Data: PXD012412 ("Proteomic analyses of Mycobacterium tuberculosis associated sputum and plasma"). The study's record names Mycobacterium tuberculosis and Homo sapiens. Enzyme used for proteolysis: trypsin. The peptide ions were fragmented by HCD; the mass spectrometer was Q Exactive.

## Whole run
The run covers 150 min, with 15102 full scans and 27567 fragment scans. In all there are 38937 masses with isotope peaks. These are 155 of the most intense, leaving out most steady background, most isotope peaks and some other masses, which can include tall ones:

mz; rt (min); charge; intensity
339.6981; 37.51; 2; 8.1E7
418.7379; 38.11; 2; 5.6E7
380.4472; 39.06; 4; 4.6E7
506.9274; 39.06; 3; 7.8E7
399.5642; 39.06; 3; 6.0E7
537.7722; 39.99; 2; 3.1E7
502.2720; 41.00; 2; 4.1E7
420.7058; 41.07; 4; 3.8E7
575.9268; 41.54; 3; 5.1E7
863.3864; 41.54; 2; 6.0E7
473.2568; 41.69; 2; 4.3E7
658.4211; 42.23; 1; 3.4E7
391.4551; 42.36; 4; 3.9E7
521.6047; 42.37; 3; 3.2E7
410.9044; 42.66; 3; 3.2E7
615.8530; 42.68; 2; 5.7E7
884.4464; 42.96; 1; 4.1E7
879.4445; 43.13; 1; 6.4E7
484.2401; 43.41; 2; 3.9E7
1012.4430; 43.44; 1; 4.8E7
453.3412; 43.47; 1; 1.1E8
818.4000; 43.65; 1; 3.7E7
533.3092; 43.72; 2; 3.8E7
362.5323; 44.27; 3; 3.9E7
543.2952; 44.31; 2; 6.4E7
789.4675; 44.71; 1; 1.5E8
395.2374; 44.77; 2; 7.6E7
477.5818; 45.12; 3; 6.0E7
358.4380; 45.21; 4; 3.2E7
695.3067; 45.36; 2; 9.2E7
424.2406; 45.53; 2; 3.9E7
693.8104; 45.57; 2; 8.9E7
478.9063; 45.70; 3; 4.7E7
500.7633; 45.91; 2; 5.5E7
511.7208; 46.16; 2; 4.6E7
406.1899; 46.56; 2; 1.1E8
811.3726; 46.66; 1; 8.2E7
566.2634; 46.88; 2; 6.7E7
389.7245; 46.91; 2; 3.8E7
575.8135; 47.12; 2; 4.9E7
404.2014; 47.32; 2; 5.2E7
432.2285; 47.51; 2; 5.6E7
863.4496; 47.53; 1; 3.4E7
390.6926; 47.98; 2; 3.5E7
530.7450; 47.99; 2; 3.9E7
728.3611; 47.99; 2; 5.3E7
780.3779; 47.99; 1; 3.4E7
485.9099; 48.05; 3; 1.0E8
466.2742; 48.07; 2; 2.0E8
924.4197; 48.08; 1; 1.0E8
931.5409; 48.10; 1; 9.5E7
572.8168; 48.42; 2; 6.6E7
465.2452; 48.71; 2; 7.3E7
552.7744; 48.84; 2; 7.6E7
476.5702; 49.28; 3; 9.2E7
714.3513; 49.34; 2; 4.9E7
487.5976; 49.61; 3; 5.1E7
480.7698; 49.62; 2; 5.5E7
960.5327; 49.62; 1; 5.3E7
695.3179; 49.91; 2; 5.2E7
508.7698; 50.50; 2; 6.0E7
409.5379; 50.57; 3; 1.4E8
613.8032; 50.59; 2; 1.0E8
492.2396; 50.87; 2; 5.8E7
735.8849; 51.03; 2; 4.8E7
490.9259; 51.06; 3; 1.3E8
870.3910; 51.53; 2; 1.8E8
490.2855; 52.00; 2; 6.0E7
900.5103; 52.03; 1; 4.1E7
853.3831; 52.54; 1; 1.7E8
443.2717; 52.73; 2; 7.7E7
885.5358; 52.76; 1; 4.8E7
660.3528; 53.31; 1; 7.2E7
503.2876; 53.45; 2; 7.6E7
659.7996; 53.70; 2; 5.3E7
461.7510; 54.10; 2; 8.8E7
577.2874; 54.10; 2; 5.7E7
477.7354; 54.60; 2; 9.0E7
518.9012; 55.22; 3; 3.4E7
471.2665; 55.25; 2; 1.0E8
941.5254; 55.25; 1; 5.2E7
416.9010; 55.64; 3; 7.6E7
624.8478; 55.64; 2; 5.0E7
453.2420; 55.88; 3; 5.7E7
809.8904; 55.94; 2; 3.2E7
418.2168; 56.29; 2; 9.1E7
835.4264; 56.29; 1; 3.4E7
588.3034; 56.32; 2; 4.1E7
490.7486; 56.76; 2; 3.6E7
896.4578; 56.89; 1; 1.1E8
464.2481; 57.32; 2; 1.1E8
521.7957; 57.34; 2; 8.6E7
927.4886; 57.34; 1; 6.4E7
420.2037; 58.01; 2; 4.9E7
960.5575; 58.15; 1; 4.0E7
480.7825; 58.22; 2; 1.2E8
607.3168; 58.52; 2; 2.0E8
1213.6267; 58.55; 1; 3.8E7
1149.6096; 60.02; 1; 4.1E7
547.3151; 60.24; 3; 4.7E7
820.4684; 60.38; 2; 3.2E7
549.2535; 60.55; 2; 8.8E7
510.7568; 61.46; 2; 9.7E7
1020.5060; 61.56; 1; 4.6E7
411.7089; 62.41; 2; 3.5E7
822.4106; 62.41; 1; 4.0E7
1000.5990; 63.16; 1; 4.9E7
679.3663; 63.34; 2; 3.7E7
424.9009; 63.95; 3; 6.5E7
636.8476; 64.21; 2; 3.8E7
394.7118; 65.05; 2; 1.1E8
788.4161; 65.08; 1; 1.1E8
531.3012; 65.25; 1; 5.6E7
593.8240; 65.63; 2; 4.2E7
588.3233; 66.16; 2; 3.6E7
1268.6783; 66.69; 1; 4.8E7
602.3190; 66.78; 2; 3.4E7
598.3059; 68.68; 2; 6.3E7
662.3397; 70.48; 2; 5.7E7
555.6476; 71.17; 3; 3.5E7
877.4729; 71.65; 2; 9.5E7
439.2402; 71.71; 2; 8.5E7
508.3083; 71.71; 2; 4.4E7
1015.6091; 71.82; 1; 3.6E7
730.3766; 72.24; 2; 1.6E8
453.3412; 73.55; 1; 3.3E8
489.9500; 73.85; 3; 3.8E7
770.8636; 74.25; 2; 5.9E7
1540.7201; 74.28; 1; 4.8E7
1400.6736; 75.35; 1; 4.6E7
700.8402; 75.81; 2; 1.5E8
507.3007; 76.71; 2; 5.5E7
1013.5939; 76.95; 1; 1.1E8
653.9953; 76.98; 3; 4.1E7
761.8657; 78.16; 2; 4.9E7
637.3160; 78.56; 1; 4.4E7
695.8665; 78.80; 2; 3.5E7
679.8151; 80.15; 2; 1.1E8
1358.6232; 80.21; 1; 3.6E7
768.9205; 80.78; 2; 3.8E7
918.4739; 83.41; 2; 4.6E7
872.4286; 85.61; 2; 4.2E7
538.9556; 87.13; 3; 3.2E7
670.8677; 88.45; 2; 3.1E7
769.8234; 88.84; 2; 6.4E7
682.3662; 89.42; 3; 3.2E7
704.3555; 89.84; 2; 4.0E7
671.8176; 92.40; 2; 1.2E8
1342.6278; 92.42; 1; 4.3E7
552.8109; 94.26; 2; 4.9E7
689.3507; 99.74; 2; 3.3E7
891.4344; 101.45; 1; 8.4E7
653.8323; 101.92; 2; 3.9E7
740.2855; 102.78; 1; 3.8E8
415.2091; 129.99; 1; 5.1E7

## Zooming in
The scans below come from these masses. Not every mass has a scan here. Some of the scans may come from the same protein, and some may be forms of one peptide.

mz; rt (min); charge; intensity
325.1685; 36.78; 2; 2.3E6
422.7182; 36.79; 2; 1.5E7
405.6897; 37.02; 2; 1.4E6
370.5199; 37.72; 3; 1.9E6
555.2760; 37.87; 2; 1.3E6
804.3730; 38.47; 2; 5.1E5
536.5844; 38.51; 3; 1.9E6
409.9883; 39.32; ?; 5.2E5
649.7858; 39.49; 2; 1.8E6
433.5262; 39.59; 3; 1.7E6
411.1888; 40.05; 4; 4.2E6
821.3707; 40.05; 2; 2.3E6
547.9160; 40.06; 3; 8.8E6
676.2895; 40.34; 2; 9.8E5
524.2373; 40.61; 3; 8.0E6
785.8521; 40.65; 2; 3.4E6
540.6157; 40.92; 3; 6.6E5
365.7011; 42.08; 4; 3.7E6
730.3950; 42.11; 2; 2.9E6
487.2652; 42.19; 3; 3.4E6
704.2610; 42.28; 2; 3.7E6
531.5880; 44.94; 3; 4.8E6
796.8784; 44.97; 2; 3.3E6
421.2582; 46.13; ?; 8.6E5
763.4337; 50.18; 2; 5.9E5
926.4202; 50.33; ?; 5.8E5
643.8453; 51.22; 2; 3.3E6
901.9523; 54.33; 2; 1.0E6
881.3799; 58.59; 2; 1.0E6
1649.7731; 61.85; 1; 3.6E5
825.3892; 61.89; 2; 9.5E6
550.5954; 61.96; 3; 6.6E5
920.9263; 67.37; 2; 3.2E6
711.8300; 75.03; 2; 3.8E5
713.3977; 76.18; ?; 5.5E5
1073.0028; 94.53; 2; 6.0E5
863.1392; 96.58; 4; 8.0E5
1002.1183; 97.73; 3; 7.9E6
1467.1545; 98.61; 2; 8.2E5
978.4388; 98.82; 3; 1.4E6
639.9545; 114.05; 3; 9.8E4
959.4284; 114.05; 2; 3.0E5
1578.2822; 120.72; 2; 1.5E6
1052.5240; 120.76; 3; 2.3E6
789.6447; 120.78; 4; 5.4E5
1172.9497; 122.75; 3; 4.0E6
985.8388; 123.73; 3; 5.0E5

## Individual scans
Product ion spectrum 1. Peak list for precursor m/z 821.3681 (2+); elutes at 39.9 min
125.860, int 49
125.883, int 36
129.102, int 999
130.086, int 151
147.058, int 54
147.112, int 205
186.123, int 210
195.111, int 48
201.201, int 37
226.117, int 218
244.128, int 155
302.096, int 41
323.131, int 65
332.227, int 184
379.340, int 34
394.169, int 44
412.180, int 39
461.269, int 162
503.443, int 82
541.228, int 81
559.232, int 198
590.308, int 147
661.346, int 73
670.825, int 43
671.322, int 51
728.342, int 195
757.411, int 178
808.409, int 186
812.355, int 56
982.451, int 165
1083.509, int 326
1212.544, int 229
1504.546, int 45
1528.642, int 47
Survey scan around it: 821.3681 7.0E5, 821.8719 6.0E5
Best hit: ADDKETC[Propionamide]FAEEGKK
ID confidence: probable
Protein: Albumin (ALB, P02768)
Peak labels: y1 at 147.112 | y3 at 332.227 | y4 at 461.269 | y5 at 590.308 | y6 at 661.346 | y7 at 808.409 | y8 at 982.451 | y9 at 1083.509 | y10 at 1212.544 | y11++ at 670.825 | y12++ at 728.342 | b3 at 302.096 | b5 at 559.232 | y1-H2O at 129.102 | y1-NH3 at 130.086 | b4-H2O at 412.180 | b5-H2O at 541.228 | prec-H2O++ at 812.355 | int. GK at 186.123 | int. DK at 244.128 | y11++ 13C at 671.322

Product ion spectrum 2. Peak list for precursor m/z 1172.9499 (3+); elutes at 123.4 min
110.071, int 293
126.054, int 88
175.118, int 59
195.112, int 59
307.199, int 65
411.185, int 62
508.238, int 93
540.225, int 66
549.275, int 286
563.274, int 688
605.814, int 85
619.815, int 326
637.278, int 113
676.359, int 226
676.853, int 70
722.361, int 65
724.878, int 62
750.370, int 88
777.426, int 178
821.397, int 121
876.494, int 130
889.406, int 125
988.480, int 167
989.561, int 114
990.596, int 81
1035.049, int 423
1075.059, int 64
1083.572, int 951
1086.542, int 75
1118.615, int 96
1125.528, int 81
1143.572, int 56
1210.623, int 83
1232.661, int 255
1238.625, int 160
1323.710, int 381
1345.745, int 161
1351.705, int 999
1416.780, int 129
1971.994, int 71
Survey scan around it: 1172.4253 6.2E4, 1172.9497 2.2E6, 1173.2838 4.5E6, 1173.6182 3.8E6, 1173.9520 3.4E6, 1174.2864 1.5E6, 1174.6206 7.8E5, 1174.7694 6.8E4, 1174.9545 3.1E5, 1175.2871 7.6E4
Best hit: SGNTFRPEVHLLPPPSEELALNELVTLTCLAR
ID confidence: probable
Protein: Immunoglobulin alpha-2 heavy chain (P0DOX2) (or a close relative)
Peak labels: y1 at 175.118 | y7 at 777.426 | y8 at 876.494 | y10 at 1118.615 | y11 at 1232.661 | y12 at 1345.745 | y13 at 1416.780 | y19++ at 1035.049 | y20++ at 1083.572 | b8 at 889.406 | b9 at 988.480 | b10 at 1125.528 | b10++ at 563.274 | b11 at 1238.625 | b11++ at 619.815 | b12 at 1351.705 | b12++ at 676.359 | b13++ at 724.878 | y20-NH3++ at 1075.059 | a11 at 1210.623 | a12 at 1323.710 | int. PP at 195.112 | int. PPSE at 411.185 | int. PPPSE at 508.238 | int. PPSEE at 540.225 | int. PPPSEE at 637.278 | imm. H at 110.071

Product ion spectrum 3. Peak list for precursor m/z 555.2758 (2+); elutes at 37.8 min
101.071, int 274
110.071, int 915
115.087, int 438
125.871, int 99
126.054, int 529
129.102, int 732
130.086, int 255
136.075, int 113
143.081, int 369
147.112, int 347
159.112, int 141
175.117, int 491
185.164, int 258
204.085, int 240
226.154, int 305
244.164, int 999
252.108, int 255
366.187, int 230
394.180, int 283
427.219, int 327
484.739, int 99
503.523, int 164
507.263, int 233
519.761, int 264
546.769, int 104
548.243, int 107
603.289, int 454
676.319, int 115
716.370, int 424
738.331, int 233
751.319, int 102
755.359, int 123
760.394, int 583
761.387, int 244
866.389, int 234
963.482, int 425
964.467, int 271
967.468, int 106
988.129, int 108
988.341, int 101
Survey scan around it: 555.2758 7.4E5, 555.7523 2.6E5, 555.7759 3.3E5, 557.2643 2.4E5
Best hit: AAGGHLCQQPK
ID confidence: secure
Protein: Mucin-5B (MUC5B, Q9HC84)
Peak labels: y1 at 147.112 | y2 at 244.164 | y5 at 603.289 | y6 at 716.370 | y7++ at 427.219 | y9 at 967.468 | y10++ at 519.761 | b2 at 143.081 | b5 at 394.180 | b6 at 507.263 | b8 at 738.331 | b9 at 866.389 | y1-H2O at 129.102 | y1-NH3 at 130.086 | y2-H2O at 226.154 | a2 at 115.087 | a5 at 366.187 | prec-NH3++ at 546.769 | int. GGH at 252.108 | imm. Q at 101.071 | imm. H at 110.071

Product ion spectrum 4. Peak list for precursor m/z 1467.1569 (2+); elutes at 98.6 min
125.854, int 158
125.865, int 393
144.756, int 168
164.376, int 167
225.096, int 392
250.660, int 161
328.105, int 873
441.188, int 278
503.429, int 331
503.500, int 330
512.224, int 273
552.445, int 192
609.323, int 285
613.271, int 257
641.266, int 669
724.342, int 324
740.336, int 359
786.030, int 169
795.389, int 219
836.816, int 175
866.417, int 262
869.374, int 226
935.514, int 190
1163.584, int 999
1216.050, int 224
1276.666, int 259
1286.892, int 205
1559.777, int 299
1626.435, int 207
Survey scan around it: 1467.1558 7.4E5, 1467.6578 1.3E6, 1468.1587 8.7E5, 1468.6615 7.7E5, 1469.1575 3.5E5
Best hit: SHCIAEVENDEM[Oxidation]PADLPSLAADFVESK
ID confidence: secure
Protein: Albumin (ALB, P02768)
Peak labels: y5 at 609.323 | y6 at 724.342 | y7 at 795.389 | y8 at 866.417 | y11 at 1163.584 | y12 at 1276.666 | y15 at 1559.777 | b2 at 225.096 | b3 at 328.105 | b4 at 441.188 | b5 at 512.224 | b6 at 641.266 | b7 at 740.336 | b8 at 869.374 | a6 at 613.271

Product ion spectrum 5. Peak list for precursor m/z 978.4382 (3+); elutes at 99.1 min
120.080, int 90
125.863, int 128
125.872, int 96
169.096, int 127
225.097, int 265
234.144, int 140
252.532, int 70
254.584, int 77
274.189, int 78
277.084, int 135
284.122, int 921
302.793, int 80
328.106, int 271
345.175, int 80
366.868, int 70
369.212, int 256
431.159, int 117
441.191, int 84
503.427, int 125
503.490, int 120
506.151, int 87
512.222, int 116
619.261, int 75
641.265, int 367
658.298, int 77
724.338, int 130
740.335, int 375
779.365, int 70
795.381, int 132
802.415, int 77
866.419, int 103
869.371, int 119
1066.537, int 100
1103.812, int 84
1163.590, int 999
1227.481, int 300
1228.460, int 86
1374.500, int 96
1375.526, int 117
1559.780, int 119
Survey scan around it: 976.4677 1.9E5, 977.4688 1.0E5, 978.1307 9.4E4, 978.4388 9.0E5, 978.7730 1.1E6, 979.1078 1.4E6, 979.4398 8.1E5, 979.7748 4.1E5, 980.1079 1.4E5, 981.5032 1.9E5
Same neutral mass as scan 4, in a different charge state. Recurring here: scan 4's b6, b7, b8, y6, y7, y8, y11 and y15.
Best hit: SHCIAEVENDEM[Oxidation]PADLPSLAADFVESK
ID confidence: secure
Protein: Albumin (ALB, P02768)
Peak labels: y2 at 234.144 | y6 at 724.338 | y7 at 795.381 | y8 at 866.419 | y10 at 1066.537 | y11 at 1163.590 | y15 at 1559.780 | b2 at 225.097 | b3 at 328.106 | b4 at 441.191 | b5 at 512.222 | b6 at 641.265 | b7 at 740.335 | b8 at 869.371 | b11 at 1227.481 | b12 at 1374.500 | y3-H2O at 345.175 | int. PA at 169.096 | int. EM[Oxidation] at 277.084 | int. PAD at 284.122 | int. PSLA at 369.212 | int. M[Oxidation]PAD at 431.159 | int. NDEM[Oxidation] at 506.151 | imm. F at 120.080

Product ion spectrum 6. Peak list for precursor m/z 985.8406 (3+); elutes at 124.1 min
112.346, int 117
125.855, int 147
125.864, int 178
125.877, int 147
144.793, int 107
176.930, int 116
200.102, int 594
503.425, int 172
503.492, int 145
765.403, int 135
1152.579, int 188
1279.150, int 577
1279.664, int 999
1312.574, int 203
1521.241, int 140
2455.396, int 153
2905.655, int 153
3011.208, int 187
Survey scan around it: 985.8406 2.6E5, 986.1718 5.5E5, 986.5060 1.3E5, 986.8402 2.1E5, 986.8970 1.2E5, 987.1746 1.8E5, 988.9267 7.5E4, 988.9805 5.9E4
Best hit: AQAQPGVPLRELGQVVECSLDFGLVC[Propionamide]R
ID confidence: outside chance
Protein: Mucin-5B (MUC5B, Q9HC84), if the peptide is right
Peak labels: y6 at 765.403 | y20++ at 1152.579 | y23++ at 1279.150 | b2 at 200.102

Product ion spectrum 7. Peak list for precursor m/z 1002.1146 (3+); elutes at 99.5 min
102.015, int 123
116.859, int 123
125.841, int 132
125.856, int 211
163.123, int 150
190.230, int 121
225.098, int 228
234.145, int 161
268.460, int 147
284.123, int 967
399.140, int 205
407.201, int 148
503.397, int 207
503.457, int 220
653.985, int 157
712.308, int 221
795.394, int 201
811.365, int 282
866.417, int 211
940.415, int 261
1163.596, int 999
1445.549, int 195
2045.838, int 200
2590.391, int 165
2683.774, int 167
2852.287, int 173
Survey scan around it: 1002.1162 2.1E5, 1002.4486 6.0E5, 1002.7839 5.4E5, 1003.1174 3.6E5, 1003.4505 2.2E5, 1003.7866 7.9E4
Best hit: SHC[Propionamide]IAEVENDEM[Oxidation]PADLPSLAADFVESK
ID confidence: uncertain
Protein: Albumin (ALB, P02768), if the peptide is right
Peak labels: y2 at 234.145 | y7 at 795.394 | y8 at 866.417 | y11 at 1163.596 | b2 at 225.098 | b3 at 399.140 | b6 at 712.308 | b7 at 811.365 | b8 at 940.415 | b12 at 1445.549 | int. PAD at 284.123

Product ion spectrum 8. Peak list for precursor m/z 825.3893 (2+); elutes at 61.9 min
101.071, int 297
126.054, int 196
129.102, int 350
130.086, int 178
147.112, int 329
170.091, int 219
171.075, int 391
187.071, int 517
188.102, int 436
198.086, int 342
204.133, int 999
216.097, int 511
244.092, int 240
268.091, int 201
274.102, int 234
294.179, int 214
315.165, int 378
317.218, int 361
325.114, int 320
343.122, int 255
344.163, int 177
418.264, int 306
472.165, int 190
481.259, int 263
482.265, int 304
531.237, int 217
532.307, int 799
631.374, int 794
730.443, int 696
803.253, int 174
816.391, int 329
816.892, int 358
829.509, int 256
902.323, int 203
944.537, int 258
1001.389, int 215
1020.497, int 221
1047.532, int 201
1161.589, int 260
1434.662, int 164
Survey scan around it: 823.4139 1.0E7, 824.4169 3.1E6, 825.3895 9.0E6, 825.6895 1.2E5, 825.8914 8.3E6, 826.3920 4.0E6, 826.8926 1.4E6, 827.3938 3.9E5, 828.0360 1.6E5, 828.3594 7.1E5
Best hit: QSSGENCDVVVNTLGK
ID confidence: secure
Protein: Polymeric immunoglobulin receptor (PIGR, P01833)
Peak labels: y1 at 147.112 | y2 at 204.133 | y3 at 317.218 | y4 at 418.264 | y5 at 532.307 | y6 at 631.374 | y7 at 730.443 | y8 at 829.509 | y9 at 944.537 | y11 at 1161.589 | b2 at 216.097 | y1-H2O at 129.102 | y1-NH3 at 130.086 | b2-H2O at 198.086 | b4-NH3 at 343.122 | b5-NH3 at 472.165 | b8-H2O at 803.253 | b9-H2O at 902.323 | b10-H2O at 1001.389 | a1 at 101.071 | a2 at 188.102 | prec-H2O++ at 816.391 | int. GE at 187.071 | int. EN at 244.092 | int. SGE at 274.102 | int. VNT at 315.165 | prec-H2O++ 13C at 816.892

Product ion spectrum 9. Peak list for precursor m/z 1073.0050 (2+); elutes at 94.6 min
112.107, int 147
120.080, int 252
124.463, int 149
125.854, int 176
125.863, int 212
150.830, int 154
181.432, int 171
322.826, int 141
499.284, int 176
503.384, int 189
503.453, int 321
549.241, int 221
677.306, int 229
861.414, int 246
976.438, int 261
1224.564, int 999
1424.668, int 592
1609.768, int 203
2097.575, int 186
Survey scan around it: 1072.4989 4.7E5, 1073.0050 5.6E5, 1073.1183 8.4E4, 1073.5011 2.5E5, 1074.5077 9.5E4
Best hit: VFSSNGQSITFDAIQEACAR isolated at M+1
ID confidence: probable
Protein: Pulmonary surfactant-associated protein A1 (SFTPA1, Q8IWL2) (or a close relative)
Peak labels: y5 at 549.241 | y6 at 677.306 | y8 at 861.414 | y9 at 976.438 | y11 at 1224.564 | y13 at 1424.668 | y15 at 1609.768 | imm. F at 120.080

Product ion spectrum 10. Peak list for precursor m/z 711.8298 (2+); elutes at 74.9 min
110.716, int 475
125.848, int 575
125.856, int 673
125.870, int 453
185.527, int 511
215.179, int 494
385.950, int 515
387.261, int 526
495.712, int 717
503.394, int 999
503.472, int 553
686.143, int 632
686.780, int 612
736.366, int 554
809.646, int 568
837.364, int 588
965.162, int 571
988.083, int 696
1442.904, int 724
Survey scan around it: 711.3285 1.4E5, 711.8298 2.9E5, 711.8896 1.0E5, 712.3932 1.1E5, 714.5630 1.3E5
Best hit: none found

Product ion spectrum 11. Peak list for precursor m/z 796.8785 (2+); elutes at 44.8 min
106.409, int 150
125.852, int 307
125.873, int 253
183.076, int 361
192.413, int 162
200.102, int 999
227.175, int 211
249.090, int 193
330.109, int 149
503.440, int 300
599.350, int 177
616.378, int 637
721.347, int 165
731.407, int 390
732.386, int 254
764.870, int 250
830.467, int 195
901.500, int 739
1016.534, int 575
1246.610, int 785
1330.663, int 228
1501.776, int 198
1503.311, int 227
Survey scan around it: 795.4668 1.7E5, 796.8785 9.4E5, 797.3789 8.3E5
Best hit: AQM[Oxidation]TEDAVDAERLK
ID confidence: secure
Protein: Complement C3 (C3, P01024)
Peak labels: y5 at 616.378 | y6 at 731.407 | y7 at 830.467 | y8 at 901.500 | y9 at 1016.534 | y11 at 1246.610 | b2 at 200.102 | y5-NH3 at 599.350 | b2-NH3 at 183.076 | b3-NH3 at 330.109 | int. M[Oxidation]T at 249.090

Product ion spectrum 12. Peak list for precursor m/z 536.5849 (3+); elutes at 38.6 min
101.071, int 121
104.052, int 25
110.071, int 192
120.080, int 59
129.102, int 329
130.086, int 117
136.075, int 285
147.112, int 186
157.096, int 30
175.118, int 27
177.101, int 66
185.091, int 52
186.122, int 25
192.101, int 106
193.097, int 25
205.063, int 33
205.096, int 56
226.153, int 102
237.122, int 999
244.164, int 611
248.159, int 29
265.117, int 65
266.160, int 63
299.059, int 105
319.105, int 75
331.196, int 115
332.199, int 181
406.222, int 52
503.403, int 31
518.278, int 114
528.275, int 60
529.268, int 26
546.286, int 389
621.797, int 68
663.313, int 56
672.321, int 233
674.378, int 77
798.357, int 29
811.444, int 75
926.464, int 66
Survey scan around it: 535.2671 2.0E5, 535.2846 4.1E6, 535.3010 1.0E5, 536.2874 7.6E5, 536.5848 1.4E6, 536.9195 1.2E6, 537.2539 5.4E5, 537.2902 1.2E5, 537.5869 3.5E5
Best hit: TYTCNVDHKPSNTK
ID confidence: secure
Protein: Immunoglobulin heavy constant gamma 2 (IGHG2, P01859) (or a close relative)
Peak labels: y1 at 147.112 | y2 at 248.159 | y5 at 546.286 | y6 at 674.378 | y7 at 811.444 | y7++ at 406.222 | y8 at 926.464 | y11++ at 621.797 | y12++ at 672.321 | b2 at 265.117 | y1-H2O at 129.102 | y1-NH3 at 130.086 | y5-H2O at 528.275 | y12-H2O++ at 663.313 | a2 at 237.122 | int. PS-CO at 157.096 | int. PS at 185.091 | int. TC at 205.063 | int. KP at 226.153 | int. HK at 266.160 | int. TCN at 319.105 | imm. H at 110.071 | imm. Y at 136.075

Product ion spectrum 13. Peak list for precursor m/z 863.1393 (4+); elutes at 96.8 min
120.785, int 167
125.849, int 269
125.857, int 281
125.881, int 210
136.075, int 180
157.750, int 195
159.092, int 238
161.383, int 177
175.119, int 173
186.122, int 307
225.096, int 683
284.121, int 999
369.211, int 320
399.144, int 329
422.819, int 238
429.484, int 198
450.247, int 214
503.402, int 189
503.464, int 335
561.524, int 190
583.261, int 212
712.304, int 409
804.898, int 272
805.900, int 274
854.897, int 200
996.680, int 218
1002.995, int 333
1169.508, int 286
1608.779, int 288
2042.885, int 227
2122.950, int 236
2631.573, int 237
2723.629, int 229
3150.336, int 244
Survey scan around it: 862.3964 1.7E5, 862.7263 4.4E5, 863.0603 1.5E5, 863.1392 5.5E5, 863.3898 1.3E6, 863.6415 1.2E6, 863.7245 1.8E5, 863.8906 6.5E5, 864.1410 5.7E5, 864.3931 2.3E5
Best hit: SHC[Propionamide]IAEVENDEM[Oxidation]PADLPSLAADFVESKDVCK
ID confidence: uncertain
Protein: Albumin (ALB, P02768), if the peptide is right
Peak labels: y15 at 1608.779 | y15++ at 804.898 | y19++ at 1002.995 | b2 at 225.096 | b3 at 399.144 | b5 at 583.261 | b6 at 712.304 | int. PAD at 284.121 | int. PSLA at 369.211

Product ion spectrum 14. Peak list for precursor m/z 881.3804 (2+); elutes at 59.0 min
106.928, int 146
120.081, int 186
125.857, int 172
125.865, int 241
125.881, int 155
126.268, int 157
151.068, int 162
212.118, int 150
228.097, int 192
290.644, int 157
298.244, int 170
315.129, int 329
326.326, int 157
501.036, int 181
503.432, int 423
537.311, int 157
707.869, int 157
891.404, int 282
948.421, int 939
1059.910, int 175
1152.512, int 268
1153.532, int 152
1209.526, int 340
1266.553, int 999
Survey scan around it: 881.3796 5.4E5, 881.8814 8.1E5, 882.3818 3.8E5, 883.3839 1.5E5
Best hit: SSASYGGGFGGGSCQLGGGR
ID confidence: probable
Protein: Keratin, type I cytoskeletal 13 (KRT13, P13646) (or a close relative), a common contaminant
Peak labels: y10 at 891.404 | y11 at 948.421 | y13 at 1152.512 | y14 at 1209.526 | y15 at 1266.553 | b3-H2O at 228.097 | b4-H2O at 315.129 | imm. F at 120.081

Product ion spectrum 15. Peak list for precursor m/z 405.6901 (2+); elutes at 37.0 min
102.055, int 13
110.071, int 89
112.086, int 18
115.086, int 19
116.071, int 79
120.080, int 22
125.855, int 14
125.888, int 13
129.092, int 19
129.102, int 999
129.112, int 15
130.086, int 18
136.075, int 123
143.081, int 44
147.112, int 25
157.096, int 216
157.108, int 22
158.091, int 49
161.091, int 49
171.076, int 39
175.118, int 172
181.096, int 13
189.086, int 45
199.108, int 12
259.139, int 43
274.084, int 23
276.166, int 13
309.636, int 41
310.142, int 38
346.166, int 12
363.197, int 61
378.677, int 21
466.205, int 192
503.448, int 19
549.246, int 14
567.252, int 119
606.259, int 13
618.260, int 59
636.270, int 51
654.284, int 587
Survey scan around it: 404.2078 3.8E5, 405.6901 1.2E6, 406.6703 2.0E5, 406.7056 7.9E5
Best hit: GVSTCSTR
ID confidence: secure
Protein: Keratin, type I cytoskeletal 13 (KRT13, P13646) (or a close relative), a common contaminant
Peak labels: y1 at 175.118 | y2 at 276.166 | y3 at 363.197 | y4 at 466.205 | y5 at 567.252 | y6 at 654.284 | b2 at 157.096 | y1-H2O at 157.108 | y1-NH3 at 158.091 | y2-NH3 at 259.139 | y5-H2O at 549.246 | a2 at 129.102 | int. ST-CO at 161.091 | int. ST-H2O at 171.076 | int. ST at 189.086 | imm. R-NH3 at 112.086 | imm. R at 129.112

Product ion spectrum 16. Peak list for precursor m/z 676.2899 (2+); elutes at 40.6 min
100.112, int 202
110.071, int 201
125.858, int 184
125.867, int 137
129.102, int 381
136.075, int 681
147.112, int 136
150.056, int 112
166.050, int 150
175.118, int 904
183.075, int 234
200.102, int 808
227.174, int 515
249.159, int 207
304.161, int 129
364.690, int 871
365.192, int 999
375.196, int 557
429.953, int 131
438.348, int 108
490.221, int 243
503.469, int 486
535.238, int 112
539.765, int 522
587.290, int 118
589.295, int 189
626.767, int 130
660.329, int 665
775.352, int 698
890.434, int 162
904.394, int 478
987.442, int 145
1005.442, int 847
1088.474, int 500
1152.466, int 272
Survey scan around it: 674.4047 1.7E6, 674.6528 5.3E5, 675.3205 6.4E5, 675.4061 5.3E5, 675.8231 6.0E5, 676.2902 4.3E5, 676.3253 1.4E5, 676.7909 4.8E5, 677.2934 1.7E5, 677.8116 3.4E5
Compared with scan 11, this peptide measures about 241.18 Da lighter. Shared peaks include scan 11's b2. Moved by the same mass: scan 11's y5 to 375.196 (y3 here), y6 to 490.221 (y4 here), y7 to 589.295 (y5 here), y8 to 660.329 (y6 here), y9 to 775.352 (y7 here).
Best hit: AQM[Oxidation]TEDAVDAER
ID confidence: secure
Protein: Complement C3 (C3, P01024)
Peak labels: y1 at 175.118 | y2 at 304.161 | y3 at 375.196 | y4 at 490.221 | y5 at 589.295 | y6 at 660.329 | y7 at 775.352 | y8 at 904.394 | y9 at 1005.442 | y10 at 1152.466 | b2 at 200.102 | y9-H2O at 987.442 | y10-CH4SO at 1088.474 | b2-NH3 at 183.075

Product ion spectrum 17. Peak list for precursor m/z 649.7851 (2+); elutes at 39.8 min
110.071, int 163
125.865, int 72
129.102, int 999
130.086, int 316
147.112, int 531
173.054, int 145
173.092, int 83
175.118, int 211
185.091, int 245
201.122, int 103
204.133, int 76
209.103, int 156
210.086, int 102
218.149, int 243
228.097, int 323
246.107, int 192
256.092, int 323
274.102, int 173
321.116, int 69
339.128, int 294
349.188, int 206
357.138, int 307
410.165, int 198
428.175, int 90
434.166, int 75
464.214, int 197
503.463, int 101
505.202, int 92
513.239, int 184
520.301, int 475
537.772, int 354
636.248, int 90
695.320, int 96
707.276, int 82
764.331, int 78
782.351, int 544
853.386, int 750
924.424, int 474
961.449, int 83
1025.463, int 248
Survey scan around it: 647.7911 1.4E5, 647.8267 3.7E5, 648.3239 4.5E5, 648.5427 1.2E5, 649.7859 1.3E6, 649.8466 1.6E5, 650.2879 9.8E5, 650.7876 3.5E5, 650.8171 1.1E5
Best hit: DGTTAASCKDMAK
ID confidence: secure
Protein: Mucin-5B (MUC5B, Q9HC84)
Peak labels: y1 at 147.112 | y2 at 218.149 | y3 at 349.188 | y4 at 464.214 | y6 at 695.320 | y7 at 782.351 | y8 at 853.386 | y9 at 924.424 | y10 at 1025.463 | y10++ at 513.239 | b2 at 173.054 | b3 at 274.102 | y1-H2O at 129.102 | y1-NH3 at 130.086 | y2-NH3 at 201.122 | y7-H2O at 764.331 | b3-H2O at 256.092 | b4-H2O at 357.138 | b5-H2O at 428.175 | a3 at 246.107 | int. TA at 173.092 | int. SCKD at 434.166

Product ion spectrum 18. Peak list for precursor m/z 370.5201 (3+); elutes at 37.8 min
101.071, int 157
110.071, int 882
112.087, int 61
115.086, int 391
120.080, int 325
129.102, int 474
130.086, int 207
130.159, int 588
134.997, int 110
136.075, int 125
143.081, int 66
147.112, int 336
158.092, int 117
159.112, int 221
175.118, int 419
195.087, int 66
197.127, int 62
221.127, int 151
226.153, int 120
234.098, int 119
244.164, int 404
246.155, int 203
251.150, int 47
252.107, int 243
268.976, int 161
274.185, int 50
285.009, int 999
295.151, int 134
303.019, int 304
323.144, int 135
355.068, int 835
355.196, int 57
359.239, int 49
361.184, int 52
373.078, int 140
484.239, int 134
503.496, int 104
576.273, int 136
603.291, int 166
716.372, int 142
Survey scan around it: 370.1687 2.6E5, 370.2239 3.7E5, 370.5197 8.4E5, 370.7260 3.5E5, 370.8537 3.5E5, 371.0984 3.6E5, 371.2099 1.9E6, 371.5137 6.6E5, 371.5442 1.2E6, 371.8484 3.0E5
The same neutral mass as scan 3, at another charge and at about the same time. Recurring here: that scan's b2, y1, y2, y5 and y6.
Best hit: AAGGHLCQQPK
ID confidence: secure
Protein: Mucin-5B (MUC5B, Q9HC84)
Peak labels: y1 at 147.112 | y2 at 244.164 | y5 at 603.291 | y6 at 716.372 | y9++ at 484.239 | b2 at 143.081 | y1-H2O at 129.102 | y1-NH3 at 130.086 | y2-H2O at 226.153 | y3-NH3 at 355.196 | a2 at 115.086 | int. GGH at 252.107 | int. AGGH at 323.144 | imm. Q at 101.071 | imm. H at 110.071

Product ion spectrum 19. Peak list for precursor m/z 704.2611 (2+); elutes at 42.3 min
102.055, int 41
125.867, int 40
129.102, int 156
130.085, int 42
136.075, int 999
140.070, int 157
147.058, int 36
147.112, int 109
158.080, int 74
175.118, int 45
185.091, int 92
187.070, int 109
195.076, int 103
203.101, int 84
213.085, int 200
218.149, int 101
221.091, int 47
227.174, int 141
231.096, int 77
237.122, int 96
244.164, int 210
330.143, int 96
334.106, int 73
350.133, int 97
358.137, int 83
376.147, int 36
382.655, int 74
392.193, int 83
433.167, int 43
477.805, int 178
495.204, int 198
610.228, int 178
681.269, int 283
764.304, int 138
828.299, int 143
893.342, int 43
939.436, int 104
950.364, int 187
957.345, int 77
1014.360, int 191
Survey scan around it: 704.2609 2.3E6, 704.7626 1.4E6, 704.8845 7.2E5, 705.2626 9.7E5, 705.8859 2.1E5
Best hit: ETYGEM[Oxidation]ADCC[Propionamide]AK
ID confidence: favoured
Protein: Albumin (ALB, P02768), if the peptide is right
Peak labels: y1 at 147.112 | y2 at 218.149 | y3 at 392.193 | y4 at 495.204 | y5 at 610.228 | y6 at 681.269 | y7 at 828.299 | y8 at 957.345 | y9 at 1014.360 | b2 at 231.096 | y1-H2O at 129.102 | y1-NH3 at 130.085 | y7-CH4SO at 764.304 | y8-CH4SO at 893.342 | y9-CH4SO at 950.364 | b2-H2O at 213.085 | b3-H2O at 376.147 | b4-H2O at 433.167 | a1 at 102.055 | a2 at 203.101 | int. GE at 187.070 | int. YG at 221.091 | int. GEM[Oxidation] at 334.106 | int. YGE at 350.133 | imm. Y at 136.075

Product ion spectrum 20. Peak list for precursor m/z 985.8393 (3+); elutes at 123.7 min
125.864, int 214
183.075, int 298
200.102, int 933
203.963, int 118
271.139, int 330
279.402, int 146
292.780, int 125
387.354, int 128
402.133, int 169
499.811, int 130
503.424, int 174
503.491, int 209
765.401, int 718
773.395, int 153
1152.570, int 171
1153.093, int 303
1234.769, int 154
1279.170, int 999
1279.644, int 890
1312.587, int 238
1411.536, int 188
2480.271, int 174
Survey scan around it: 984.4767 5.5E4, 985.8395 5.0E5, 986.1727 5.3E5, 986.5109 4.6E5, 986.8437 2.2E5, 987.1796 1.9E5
Best hit: AQAQPGVPLRELGQVVECSLDFGLVC[Propionamide]R
ID confidence: outside chance
Protein: Mucin-5B (MUC5B, Q9HC84), if the peptide is right
Peak labels: y6 at 765.401 | y11 at 1312.587 | y20++ at 1152.570 | y23++ at 1279.170 | b2 at 200.102 | b3 at 271.139 | b2-NH3 at 183.075

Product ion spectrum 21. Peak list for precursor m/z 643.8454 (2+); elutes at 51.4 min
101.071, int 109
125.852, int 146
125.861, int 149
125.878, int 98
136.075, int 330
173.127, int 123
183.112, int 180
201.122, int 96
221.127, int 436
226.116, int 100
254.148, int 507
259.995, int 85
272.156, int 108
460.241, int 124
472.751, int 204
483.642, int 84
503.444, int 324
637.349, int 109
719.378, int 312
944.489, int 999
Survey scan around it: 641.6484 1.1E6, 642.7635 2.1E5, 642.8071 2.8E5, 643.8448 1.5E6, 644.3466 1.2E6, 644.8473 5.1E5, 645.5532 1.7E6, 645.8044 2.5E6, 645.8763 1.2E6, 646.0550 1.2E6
Best hit: VTAAPQSVCALRA
ID confidence: probable
Protein: Alpha-2-macroglobulin (A2M, P01023)
Peak labels: y7 at 719.378 | y9 at 944.489 | y9++ at 472.751 | b2 at 201.122 | b3 at 272.156 | b2-H2O at 183.112 | b3-H2O at 254.148 | a2 at 173.127 | int. PQ at 226.116 | imm. Q at 101.071

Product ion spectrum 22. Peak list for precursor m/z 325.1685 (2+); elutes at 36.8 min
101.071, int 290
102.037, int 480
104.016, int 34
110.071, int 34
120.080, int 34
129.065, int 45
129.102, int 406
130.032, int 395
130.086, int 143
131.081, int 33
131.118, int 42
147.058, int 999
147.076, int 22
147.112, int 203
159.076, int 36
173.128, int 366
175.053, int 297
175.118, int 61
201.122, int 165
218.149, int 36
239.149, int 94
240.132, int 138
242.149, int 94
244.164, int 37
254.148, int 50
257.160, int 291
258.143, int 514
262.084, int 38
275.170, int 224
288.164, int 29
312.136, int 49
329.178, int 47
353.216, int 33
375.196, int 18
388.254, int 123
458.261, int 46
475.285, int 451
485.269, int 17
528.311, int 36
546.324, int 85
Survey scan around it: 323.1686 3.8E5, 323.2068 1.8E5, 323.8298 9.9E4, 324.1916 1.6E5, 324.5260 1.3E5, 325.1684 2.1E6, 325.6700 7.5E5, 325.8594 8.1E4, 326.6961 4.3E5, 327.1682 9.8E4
Best hit: TGCIGAK
ID confidence: secure
Protein: Large ribosomal subunit protein uL5 (RPL11, P62913)
Peak labels: y1 at 147.112 | y2 at 218.149 | y3 at 275.170 | y4 at 388.254 | b2 at 159.076 | b3 at 262.084 | y1-H2O at 129.102 | y1-NH3 at 130.086 | y2-NH3 at 201.122 | y3-H2O at 257.160 | y3-NH3 at 258.143 | a2 at 131.081 | int. IGA at 242.149

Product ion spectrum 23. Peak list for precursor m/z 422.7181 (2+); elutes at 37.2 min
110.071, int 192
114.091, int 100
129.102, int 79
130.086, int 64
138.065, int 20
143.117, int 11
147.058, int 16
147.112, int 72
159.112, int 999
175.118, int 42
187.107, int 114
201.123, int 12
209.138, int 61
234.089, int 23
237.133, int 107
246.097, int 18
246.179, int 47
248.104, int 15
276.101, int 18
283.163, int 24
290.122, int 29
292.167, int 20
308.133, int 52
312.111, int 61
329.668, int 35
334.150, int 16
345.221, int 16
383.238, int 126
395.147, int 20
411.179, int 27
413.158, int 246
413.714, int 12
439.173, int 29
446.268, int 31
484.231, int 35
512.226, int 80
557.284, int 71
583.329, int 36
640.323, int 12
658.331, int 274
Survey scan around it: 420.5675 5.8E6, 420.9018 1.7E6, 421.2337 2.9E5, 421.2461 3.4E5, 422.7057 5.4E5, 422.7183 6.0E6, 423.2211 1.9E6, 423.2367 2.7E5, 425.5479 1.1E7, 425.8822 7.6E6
Best hit: SVTC[Propionamide]HVK
ID confidence: probable
Protein: Immunoglobulin alpha-2 heavy chain (P0DOX2) (or a close relative)
Peak labels: y1 at 147.112 | y2 at 246.179 | y3 at 383.238 | y4 at 557.284 | y5 at 658.331 | y5++ at 329.668 | b2 at 187.107 | y1-H2O at 129.102 | y1-NH3 at 130.086 | y5-H2O at 640.323 | a2 at 159.112 | prec-H2O++ at 413.714 | int. VT at 201.123 | int. HV-CO at 209.138 | int. HV at 237.133 | int. TC[Propionamide]-CO at 248.104 | int. TC[Propionamide] at 276.101 | int. C[Propionamide]H at 312.111 | int. TC[Propionamide]H-H2O at 395.147 | int. C[Propionamide]HV at 411.179 | int. TC[Propionamide]H at 413.158 | int. VTC[Propionamide]H at 512.226 | imm. H at 110.071

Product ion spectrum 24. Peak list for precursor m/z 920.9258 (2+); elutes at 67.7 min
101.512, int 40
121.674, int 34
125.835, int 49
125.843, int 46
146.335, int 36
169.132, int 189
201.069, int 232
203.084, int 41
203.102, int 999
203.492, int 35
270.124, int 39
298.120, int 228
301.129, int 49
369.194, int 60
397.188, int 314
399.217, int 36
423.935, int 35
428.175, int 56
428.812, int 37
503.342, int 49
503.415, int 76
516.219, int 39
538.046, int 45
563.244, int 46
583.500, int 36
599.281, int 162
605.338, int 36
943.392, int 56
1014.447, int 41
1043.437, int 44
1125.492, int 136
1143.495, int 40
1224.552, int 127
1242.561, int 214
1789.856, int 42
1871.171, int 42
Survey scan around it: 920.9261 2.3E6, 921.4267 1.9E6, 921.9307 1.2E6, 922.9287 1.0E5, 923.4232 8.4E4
Best hit: HYTNPSQDVTVPCPVPS
ID confidence: probable
Protein: Immunoglobulin heavy constant alpha 1 (IGHA1, P01876)
Peak labels: y2 at 203.102 | y4 at 399.217 | y6 at 599.281 | b2 at 301.129 | b4 at 516.219 | b8 at 943.392 | b10 at 1143.495 | b11 at 1242.561 | b10-H2O at 1125.492 | b10-H2O++ at 563.244 | b11-H2O at 1224.552 | int. PC at 201.069 | int. PCP at 298.120 | int. VPCP at 397.188 | int. PSQD at 428.175

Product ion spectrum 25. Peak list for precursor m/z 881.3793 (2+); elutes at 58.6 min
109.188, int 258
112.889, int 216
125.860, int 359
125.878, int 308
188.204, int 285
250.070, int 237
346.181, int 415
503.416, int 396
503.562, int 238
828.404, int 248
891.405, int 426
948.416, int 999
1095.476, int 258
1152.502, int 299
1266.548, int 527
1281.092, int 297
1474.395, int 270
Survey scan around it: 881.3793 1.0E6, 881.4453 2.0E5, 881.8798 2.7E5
The same precursor as scan 14 and at about the same time. Recurring here: that scan's y10, y11, y13 and y15.
Best hit: SSASYGGGFGGGSCQLGGGR
ID confidence: probable
Protein: Keratin, type I cytoskeletal 13 (KRT13, P13646) (or a close relative), a common contaminant
Peak labels: y4 at 346.181 | y10 at 891.405 | y11 at 948.416 | y12 at 1095.476 | y13 at 1152.502 | y15 at 1266.548

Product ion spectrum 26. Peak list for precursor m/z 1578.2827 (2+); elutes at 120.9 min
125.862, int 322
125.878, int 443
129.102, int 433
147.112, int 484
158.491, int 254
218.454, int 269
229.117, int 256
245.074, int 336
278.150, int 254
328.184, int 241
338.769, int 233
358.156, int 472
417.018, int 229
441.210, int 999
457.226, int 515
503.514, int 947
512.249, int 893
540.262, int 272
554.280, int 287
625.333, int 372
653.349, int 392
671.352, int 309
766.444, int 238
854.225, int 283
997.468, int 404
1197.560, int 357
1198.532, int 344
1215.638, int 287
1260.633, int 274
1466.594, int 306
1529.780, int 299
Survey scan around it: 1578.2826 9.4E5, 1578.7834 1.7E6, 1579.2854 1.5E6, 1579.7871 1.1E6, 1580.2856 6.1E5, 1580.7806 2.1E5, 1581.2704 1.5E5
Best hit: VLDELTLSKTDLEMQIESLNEELAYMK
ID confidence: probable
Protein: Keratin, type I cytoskeletal 13 (KRT13, P13646) (or a close relative), a common contaminant
Peak labels: y1 at 147.112 | y2 at 278.150 | y3 at 441.210 | y4 at 512.249 | y5 at 625.333 | y8 at 997.468 | y10 at 1197.560 | b3 at 328.184 | b4 at 457.226 | b6 at 671.352 | b11 at 1215.638 | y1-H2O at 129.102 | b6-H2O at 653.349 | int. LD at 229.117 | int. DE at 245.074 | int. LDE at 358.156

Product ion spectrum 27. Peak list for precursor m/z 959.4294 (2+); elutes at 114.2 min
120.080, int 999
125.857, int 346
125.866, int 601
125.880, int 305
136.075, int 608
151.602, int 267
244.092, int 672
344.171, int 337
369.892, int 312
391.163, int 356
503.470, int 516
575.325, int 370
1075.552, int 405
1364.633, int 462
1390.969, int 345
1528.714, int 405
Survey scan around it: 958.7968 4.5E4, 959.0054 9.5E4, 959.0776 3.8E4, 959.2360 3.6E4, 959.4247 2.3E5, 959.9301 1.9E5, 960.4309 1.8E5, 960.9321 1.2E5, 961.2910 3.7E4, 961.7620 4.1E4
Best hit: DAGFYWCLTNGDTLWR
ID confidence: probable
Protein: Polymeric immunoglobulin receptor (PIGR, P01833)
Peak labels: y4 at 575.325 | y9 at 1075.552 | y11 at 1364.633 | b3 at 244.092 | b4 at 391.163 | y2-NH3 at 344.171 | imm. F at 120.080 | imm. Y at 136.075

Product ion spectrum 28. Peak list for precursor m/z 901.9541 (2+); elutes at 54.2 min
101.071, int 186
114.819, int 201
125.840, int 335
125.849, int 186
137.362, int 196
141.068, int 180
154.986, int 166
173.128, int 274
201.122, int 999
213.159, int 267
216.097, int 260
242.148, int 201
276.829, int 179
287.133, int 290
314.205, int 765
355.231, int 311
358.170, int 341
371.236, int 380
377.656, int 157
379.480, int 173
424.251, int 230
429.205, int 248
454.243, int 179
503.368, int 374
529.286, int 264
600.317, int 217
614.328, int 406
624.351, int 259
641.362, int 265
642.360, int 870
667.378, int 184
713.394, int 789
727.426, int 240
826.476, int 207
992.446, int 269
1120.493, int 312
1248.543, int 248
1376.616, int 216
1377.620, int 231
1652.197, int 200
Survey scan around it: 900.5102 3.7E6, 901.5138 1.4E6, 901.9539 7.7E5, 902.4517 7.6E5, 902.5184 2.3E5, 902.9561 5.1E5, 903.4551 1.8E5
Best hit: SLIIQQQGC[Propionamide]SSSEPVR
ID confidence: outside chance
Protein: Mucin-5AC (MUC5AC, P98088), if the peptide is right
Peak labels: y3 at 371.236 | y9 at 992.446 | y10 at 1120.493 | y11 at 1248.543 | y12 at 1376.616 | b2 at 201.122 | b3 at 314.205 | a2 at 173.128 | int. IIQ at 355.231 | imm. Q at 101.071 | y12 13C at 1377.620

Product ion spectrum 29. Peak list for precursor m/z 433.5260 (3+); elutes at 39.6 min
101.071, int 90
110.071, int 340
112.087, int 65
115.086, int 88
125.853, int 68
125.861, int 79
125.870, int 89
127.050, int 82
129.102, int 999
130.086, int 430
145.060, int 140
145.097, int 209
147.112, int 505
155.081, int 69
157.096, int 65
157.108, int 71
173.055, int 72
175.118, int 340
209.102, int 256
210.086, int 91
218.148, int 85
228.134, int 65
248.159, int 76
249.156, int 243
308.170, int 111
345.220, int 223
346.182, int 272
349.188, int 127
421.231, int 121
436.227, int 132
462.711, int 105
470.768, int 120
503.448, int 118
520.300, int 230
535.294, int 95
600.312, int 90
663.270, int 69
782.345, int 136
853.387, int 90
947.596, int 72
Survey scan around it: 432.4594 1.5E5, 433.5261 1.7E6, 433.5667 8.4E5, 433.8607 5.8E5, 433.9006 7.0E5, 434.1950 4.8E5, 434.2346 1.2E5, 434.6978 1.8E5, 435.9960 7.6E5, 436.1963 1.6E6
The same neutral mass as scan 17, in a different charge state and at about the same time. Recurring here: that scan's b2, y1, y2, y3, y7 and y8.
Best hit: DGTTAASCKDMAK
ID confidence: secure
Protein: Mucin-5B (MUC5B, Q9HC84)
Peak labels: y1 at 147.112 | y2 at 218.148 | y3 at 349.188 | y7 at 782.345 | y8 at 853.387 | y9++ at 462.711 | b2 at 173.055 | y1-H2O at 129.102 | y1-NH3 at 130.086 | a2 at 145.060

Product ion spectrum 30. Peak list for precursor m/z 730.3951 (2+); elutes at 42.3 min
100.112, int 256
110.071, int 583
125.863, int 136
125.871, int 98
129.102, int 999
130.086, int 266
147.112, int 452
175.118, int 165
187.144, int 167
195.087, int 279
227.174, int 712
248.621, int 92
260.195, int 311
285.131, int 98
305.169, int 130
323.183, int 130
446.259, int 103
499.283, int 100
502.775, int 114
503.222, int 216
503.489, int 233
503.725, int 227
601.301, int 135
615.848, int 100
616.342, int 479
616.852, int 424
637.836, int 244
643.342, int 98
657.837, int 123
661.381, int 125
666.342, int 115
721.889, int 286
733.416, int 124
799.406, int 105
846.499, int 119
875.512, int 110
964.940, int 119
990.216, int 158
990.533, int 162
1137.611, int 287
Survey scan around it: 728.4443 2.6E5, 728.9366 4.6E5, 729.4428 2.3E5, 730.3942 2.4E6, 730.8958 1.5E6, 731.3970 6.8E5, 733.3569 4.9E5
Best hit: KGHFDTLSKGELK
ID confidence: secure
Protein: Protein S100-A12 (S100A12, P80511)
Peak labels: y1 at 147.112 | y2 at 260.195 | y4 at 446.259 | y6 at 661.381 | y8 at 875.512 | y9 at 990.533 | y10 at 1137.611 | y11++ at 637.836 | y12++ at 666.342 | b3 at 323.183 | b7 at 799.406 | y1-H2O at 129.102 | y1-NH3 at 130.086 | y12-NH3++ at 657.837 | b3-H2O at 305.169 | prec-NH3++ at 721.889 | imm. H at 110.071

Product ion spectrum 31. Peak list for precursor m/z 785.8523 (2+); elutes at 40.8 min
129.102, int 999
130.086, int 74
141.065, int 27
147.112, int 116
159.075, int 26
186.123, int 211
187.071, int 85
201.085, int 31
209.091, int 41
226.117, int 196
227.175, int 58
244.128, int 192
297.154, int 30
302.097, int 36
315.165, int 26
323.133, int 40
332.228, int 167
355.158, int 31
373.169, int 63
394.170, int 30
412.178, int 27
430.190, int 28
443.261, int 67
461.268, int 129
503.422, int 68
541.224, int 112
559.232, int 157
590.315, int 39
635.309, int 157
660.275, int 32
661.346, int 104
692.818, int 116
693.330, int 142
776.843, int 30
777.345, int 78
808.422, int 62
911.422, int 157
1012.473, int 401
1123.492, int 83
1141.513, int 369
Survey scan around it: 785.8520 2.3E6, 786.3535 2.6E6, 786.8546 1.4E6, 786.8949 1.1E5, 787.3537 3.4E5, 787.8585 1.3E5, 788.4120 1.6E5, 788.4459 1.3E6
Compared with scan 1, the neutral mass is about 71.03 Da lighter. The peaks in common include scan 1's b3, b5, y1, y3, y4, y5, y6 and y7. Shifted by that mass, divided by the ion's charge: scan 1's y8 to 911.422, y9 to 1012.473, y10 to 1141.513, y11++ to 635.309, y12++ to 692.818.
Best hit: ADDKETCFAEEGKK
ID confidence: secure
Protein: Albumin (ALB, P02768)
Peak labels: y1 at 147.112 | y3 at 332.228 | y4 at 461.268 | y5 at 590.315 | y6 at 661.346 | y7 at 808.422 | y8 at 911.422 | y9 at 1012.473 | y10 at 1141.513 | y11++ at 635.309 | y12++ at 692.818 | b2 at 187.071 | b3 at 302.097 | b4 at 430.190 | b5 at 559.232 | b6 at 660.275 | y1-H2O at 129.102 | y1-NH3 at 130.086 | y4-H2O at 443.261 | y10-H2O at 1123.492 | b4-H2O at 412.178 | b5-H2O at 541.224 | a2 at 159.075 | prec-H2O++ at 776.843 | prec-NH3++ at 777.345 | int. GK at 186.123 | int. AE at 201.085 | int. DK at 244.128 | int. EGK-H2O at 297.154 | int. EGK at 315.165 | int. DKE-H2O at 355.158 | int. DKE at 373.169

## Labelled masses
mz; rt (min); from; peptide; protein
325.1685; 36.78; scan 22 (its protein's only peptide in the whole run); TGCIGAK; RPL11 (rests on one peptide)
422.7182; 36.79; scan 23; SVTC[Propionamide]HVK; Immunoglobulin alpha-2 heavy chain (P0DOX2) (or a close relative)
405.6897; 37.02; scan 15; GVSTCSTR; KRT13 (or a close relative), a contaminant
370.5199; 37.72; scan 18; AAGGHLCQQPK; MUC5B
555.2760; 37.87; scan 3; AAGGHLCQQPK; MUC5B
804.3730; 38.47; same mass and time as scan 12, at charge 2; TYTCNVDHKPSNTK; IGHG2 (or a close relative)
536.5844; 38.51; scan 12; TYTCNVDHKPSNTK; IGHG2 (or a close relative)
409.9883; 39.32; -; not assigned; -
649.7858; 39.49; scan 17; DGTTAASCKDMAK; MUC5B
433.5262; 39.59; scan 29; DGTTAASCKDMAK; MUC5B
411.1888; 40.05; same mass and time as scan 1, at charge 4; ADDKETC[Propionamide]FAEEGKK; ALB
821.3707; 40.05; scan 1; ADDKETC[Propionamide]FAEEGKK; ALB
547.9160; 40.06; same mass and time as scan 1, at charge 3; ADDKETC[Propionamide]FAEEGKK; ALB
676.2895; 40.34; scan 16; AQM[Oxidation]TEDAVDAER; C3
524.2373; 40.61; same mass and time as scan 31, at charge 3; ADDKETCFAEEGKK; ALB
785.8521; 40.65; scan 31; ADDKETCFAEEGKK; ALB
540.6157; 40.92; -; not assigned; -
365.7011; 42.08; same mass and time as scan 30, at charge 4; KGHFDTLSKGELK; S100A12
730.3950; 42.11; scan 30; KGHFDTLSKGELK; S100A12
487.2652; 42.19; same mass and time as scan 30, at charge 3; KGHFDTLSKGELK; S100A12
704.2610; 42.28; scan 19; ETYGEM[Oxidation]ADCC[Propionamide]AK (uncertain); ALB, if the peptide is right
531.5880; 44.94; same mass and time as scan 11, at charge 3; AQM[Oxidation]TEDAVDAERLK; C3
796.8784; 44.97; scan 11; AQM[Oxidation]TEDAVDAERLK; C3
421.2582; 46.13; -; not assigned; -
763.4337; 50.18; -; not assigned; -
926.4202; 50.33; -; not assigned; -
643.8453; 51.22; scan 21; VTAAPQSVCALRA; A2M
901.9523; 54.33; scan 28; SLIIQQQGC[Propionamide]SSSEPVR (only a guess); MUC5AC, if the peptide is right
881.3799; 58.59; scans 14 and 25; SSASYGGGFGGGSCQLGGGR; KRT13 (or a close relative), a contaminant
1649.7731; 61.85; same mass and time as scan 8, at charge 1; QSSGENCDVVVNTLGK; PIGR
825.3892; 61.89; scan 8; QSSGENCDVVVNTLGK; PIGR
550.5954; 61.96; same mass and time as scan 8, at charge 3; QSSGENCDVVVNTLGK; PIGR
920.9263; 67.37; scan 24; HYTNPSQDVTVPCPVPS; IGHA1
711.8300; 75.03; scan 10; not assigned; -
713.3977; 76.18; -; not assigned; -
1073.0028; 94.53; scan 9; VFSSNGQSITFDAIQEACAR isolated at M+1; SFTPA1 (or a close relative)
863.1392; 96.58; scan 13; SHC[Propionamide]IAEVENDEM[Oxidation]PADLPSLAADFVESKDVCK (only a guess); ALB, if the peptide is right
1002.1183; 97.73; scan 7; SHC[Propionamide]IAEVENDEM[Oxidation]PADLPSLAADFVESK (only a guess); ALB, if the peptide is right
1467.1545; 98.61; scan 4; SHCIAEVENDEM[Oxidation]PADLPSLAADFVESK; ALB
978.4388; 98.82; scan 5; SHCIAEVENDEM[Oxidation]PADLPSLAADFVESK; ALB
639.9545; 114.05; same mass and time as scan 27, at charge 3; DAGFYWCLTNGDTLWR; PIGR
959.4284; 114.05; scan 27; DAGFYWCLTNGDTLWR; PIGR
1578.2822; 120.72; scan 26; VLDELTLSKTDLEMQIESLNEELAYMK; KRT13 (or a close relative), a contaminant
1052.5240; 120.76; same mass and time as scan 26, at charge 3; VLDELTLSKTDLEMQIESLNEELAYMK; KRT13 (or a close relative), a contaminant
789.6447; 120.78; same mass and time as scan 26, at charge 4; VLDELTLSKTDLEMQIESLNEELAYMK; KRT13 (or a close relative), a contaminant
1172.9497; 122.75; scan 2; SGNTFRPEVHLLPPPSEELALNELVTLTCLAR; Immunoglobulin alpha-2 heavy chain (P0DOX2) (or a close relative)
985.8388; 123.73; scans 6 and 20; AQAQPGVPLRELGQVVECSLDFGLVC[Propionamide]R (only a guess); MUC5B, if the peptide is right

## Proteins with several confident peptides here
- Scans 1, 4, 5 and 31: 2 peptides of Albumin (ALB, P02768). These scans cover residues 311-337 and 585-598 of its 609 residues. Scans 7, 13 and 19 may belong here too.
- Scans 2 and 23: 2 peptides of Immunoglobulin alpha-2 heavy chain (P0DOX2). These scans cover residues 197-203 and 324-355 of its 455 residues. Each could also come from a close relative.
- Scans 3, 17, 18 and 29: 2 peptides of Mucin-5B (MUC5B, Q9HC84). These scans cover residues 1535-1545 and 5236-5248 of its 5762 residues. Scans 6 and 20 may belong here too.
- Scans 8 and 27: 2 peptides of Polymeric immunoglobulin receptor (PIGR, P01833). These scans cover residues 273-288 and 435-450 of its 764 residues.
- Scans 11 and 16: 2 peptides of Complement C3 (C3, P01024). These scans cover residues 988-1001 of its 1663 residues.
- Scans 14, 15, 25 and 26: 3 peptides of Keratin, type I cytoskeletal 13 (KRT13, P13646), a common contaminant. These scans cover residues 8-35 and 214-240 of its 458 residues.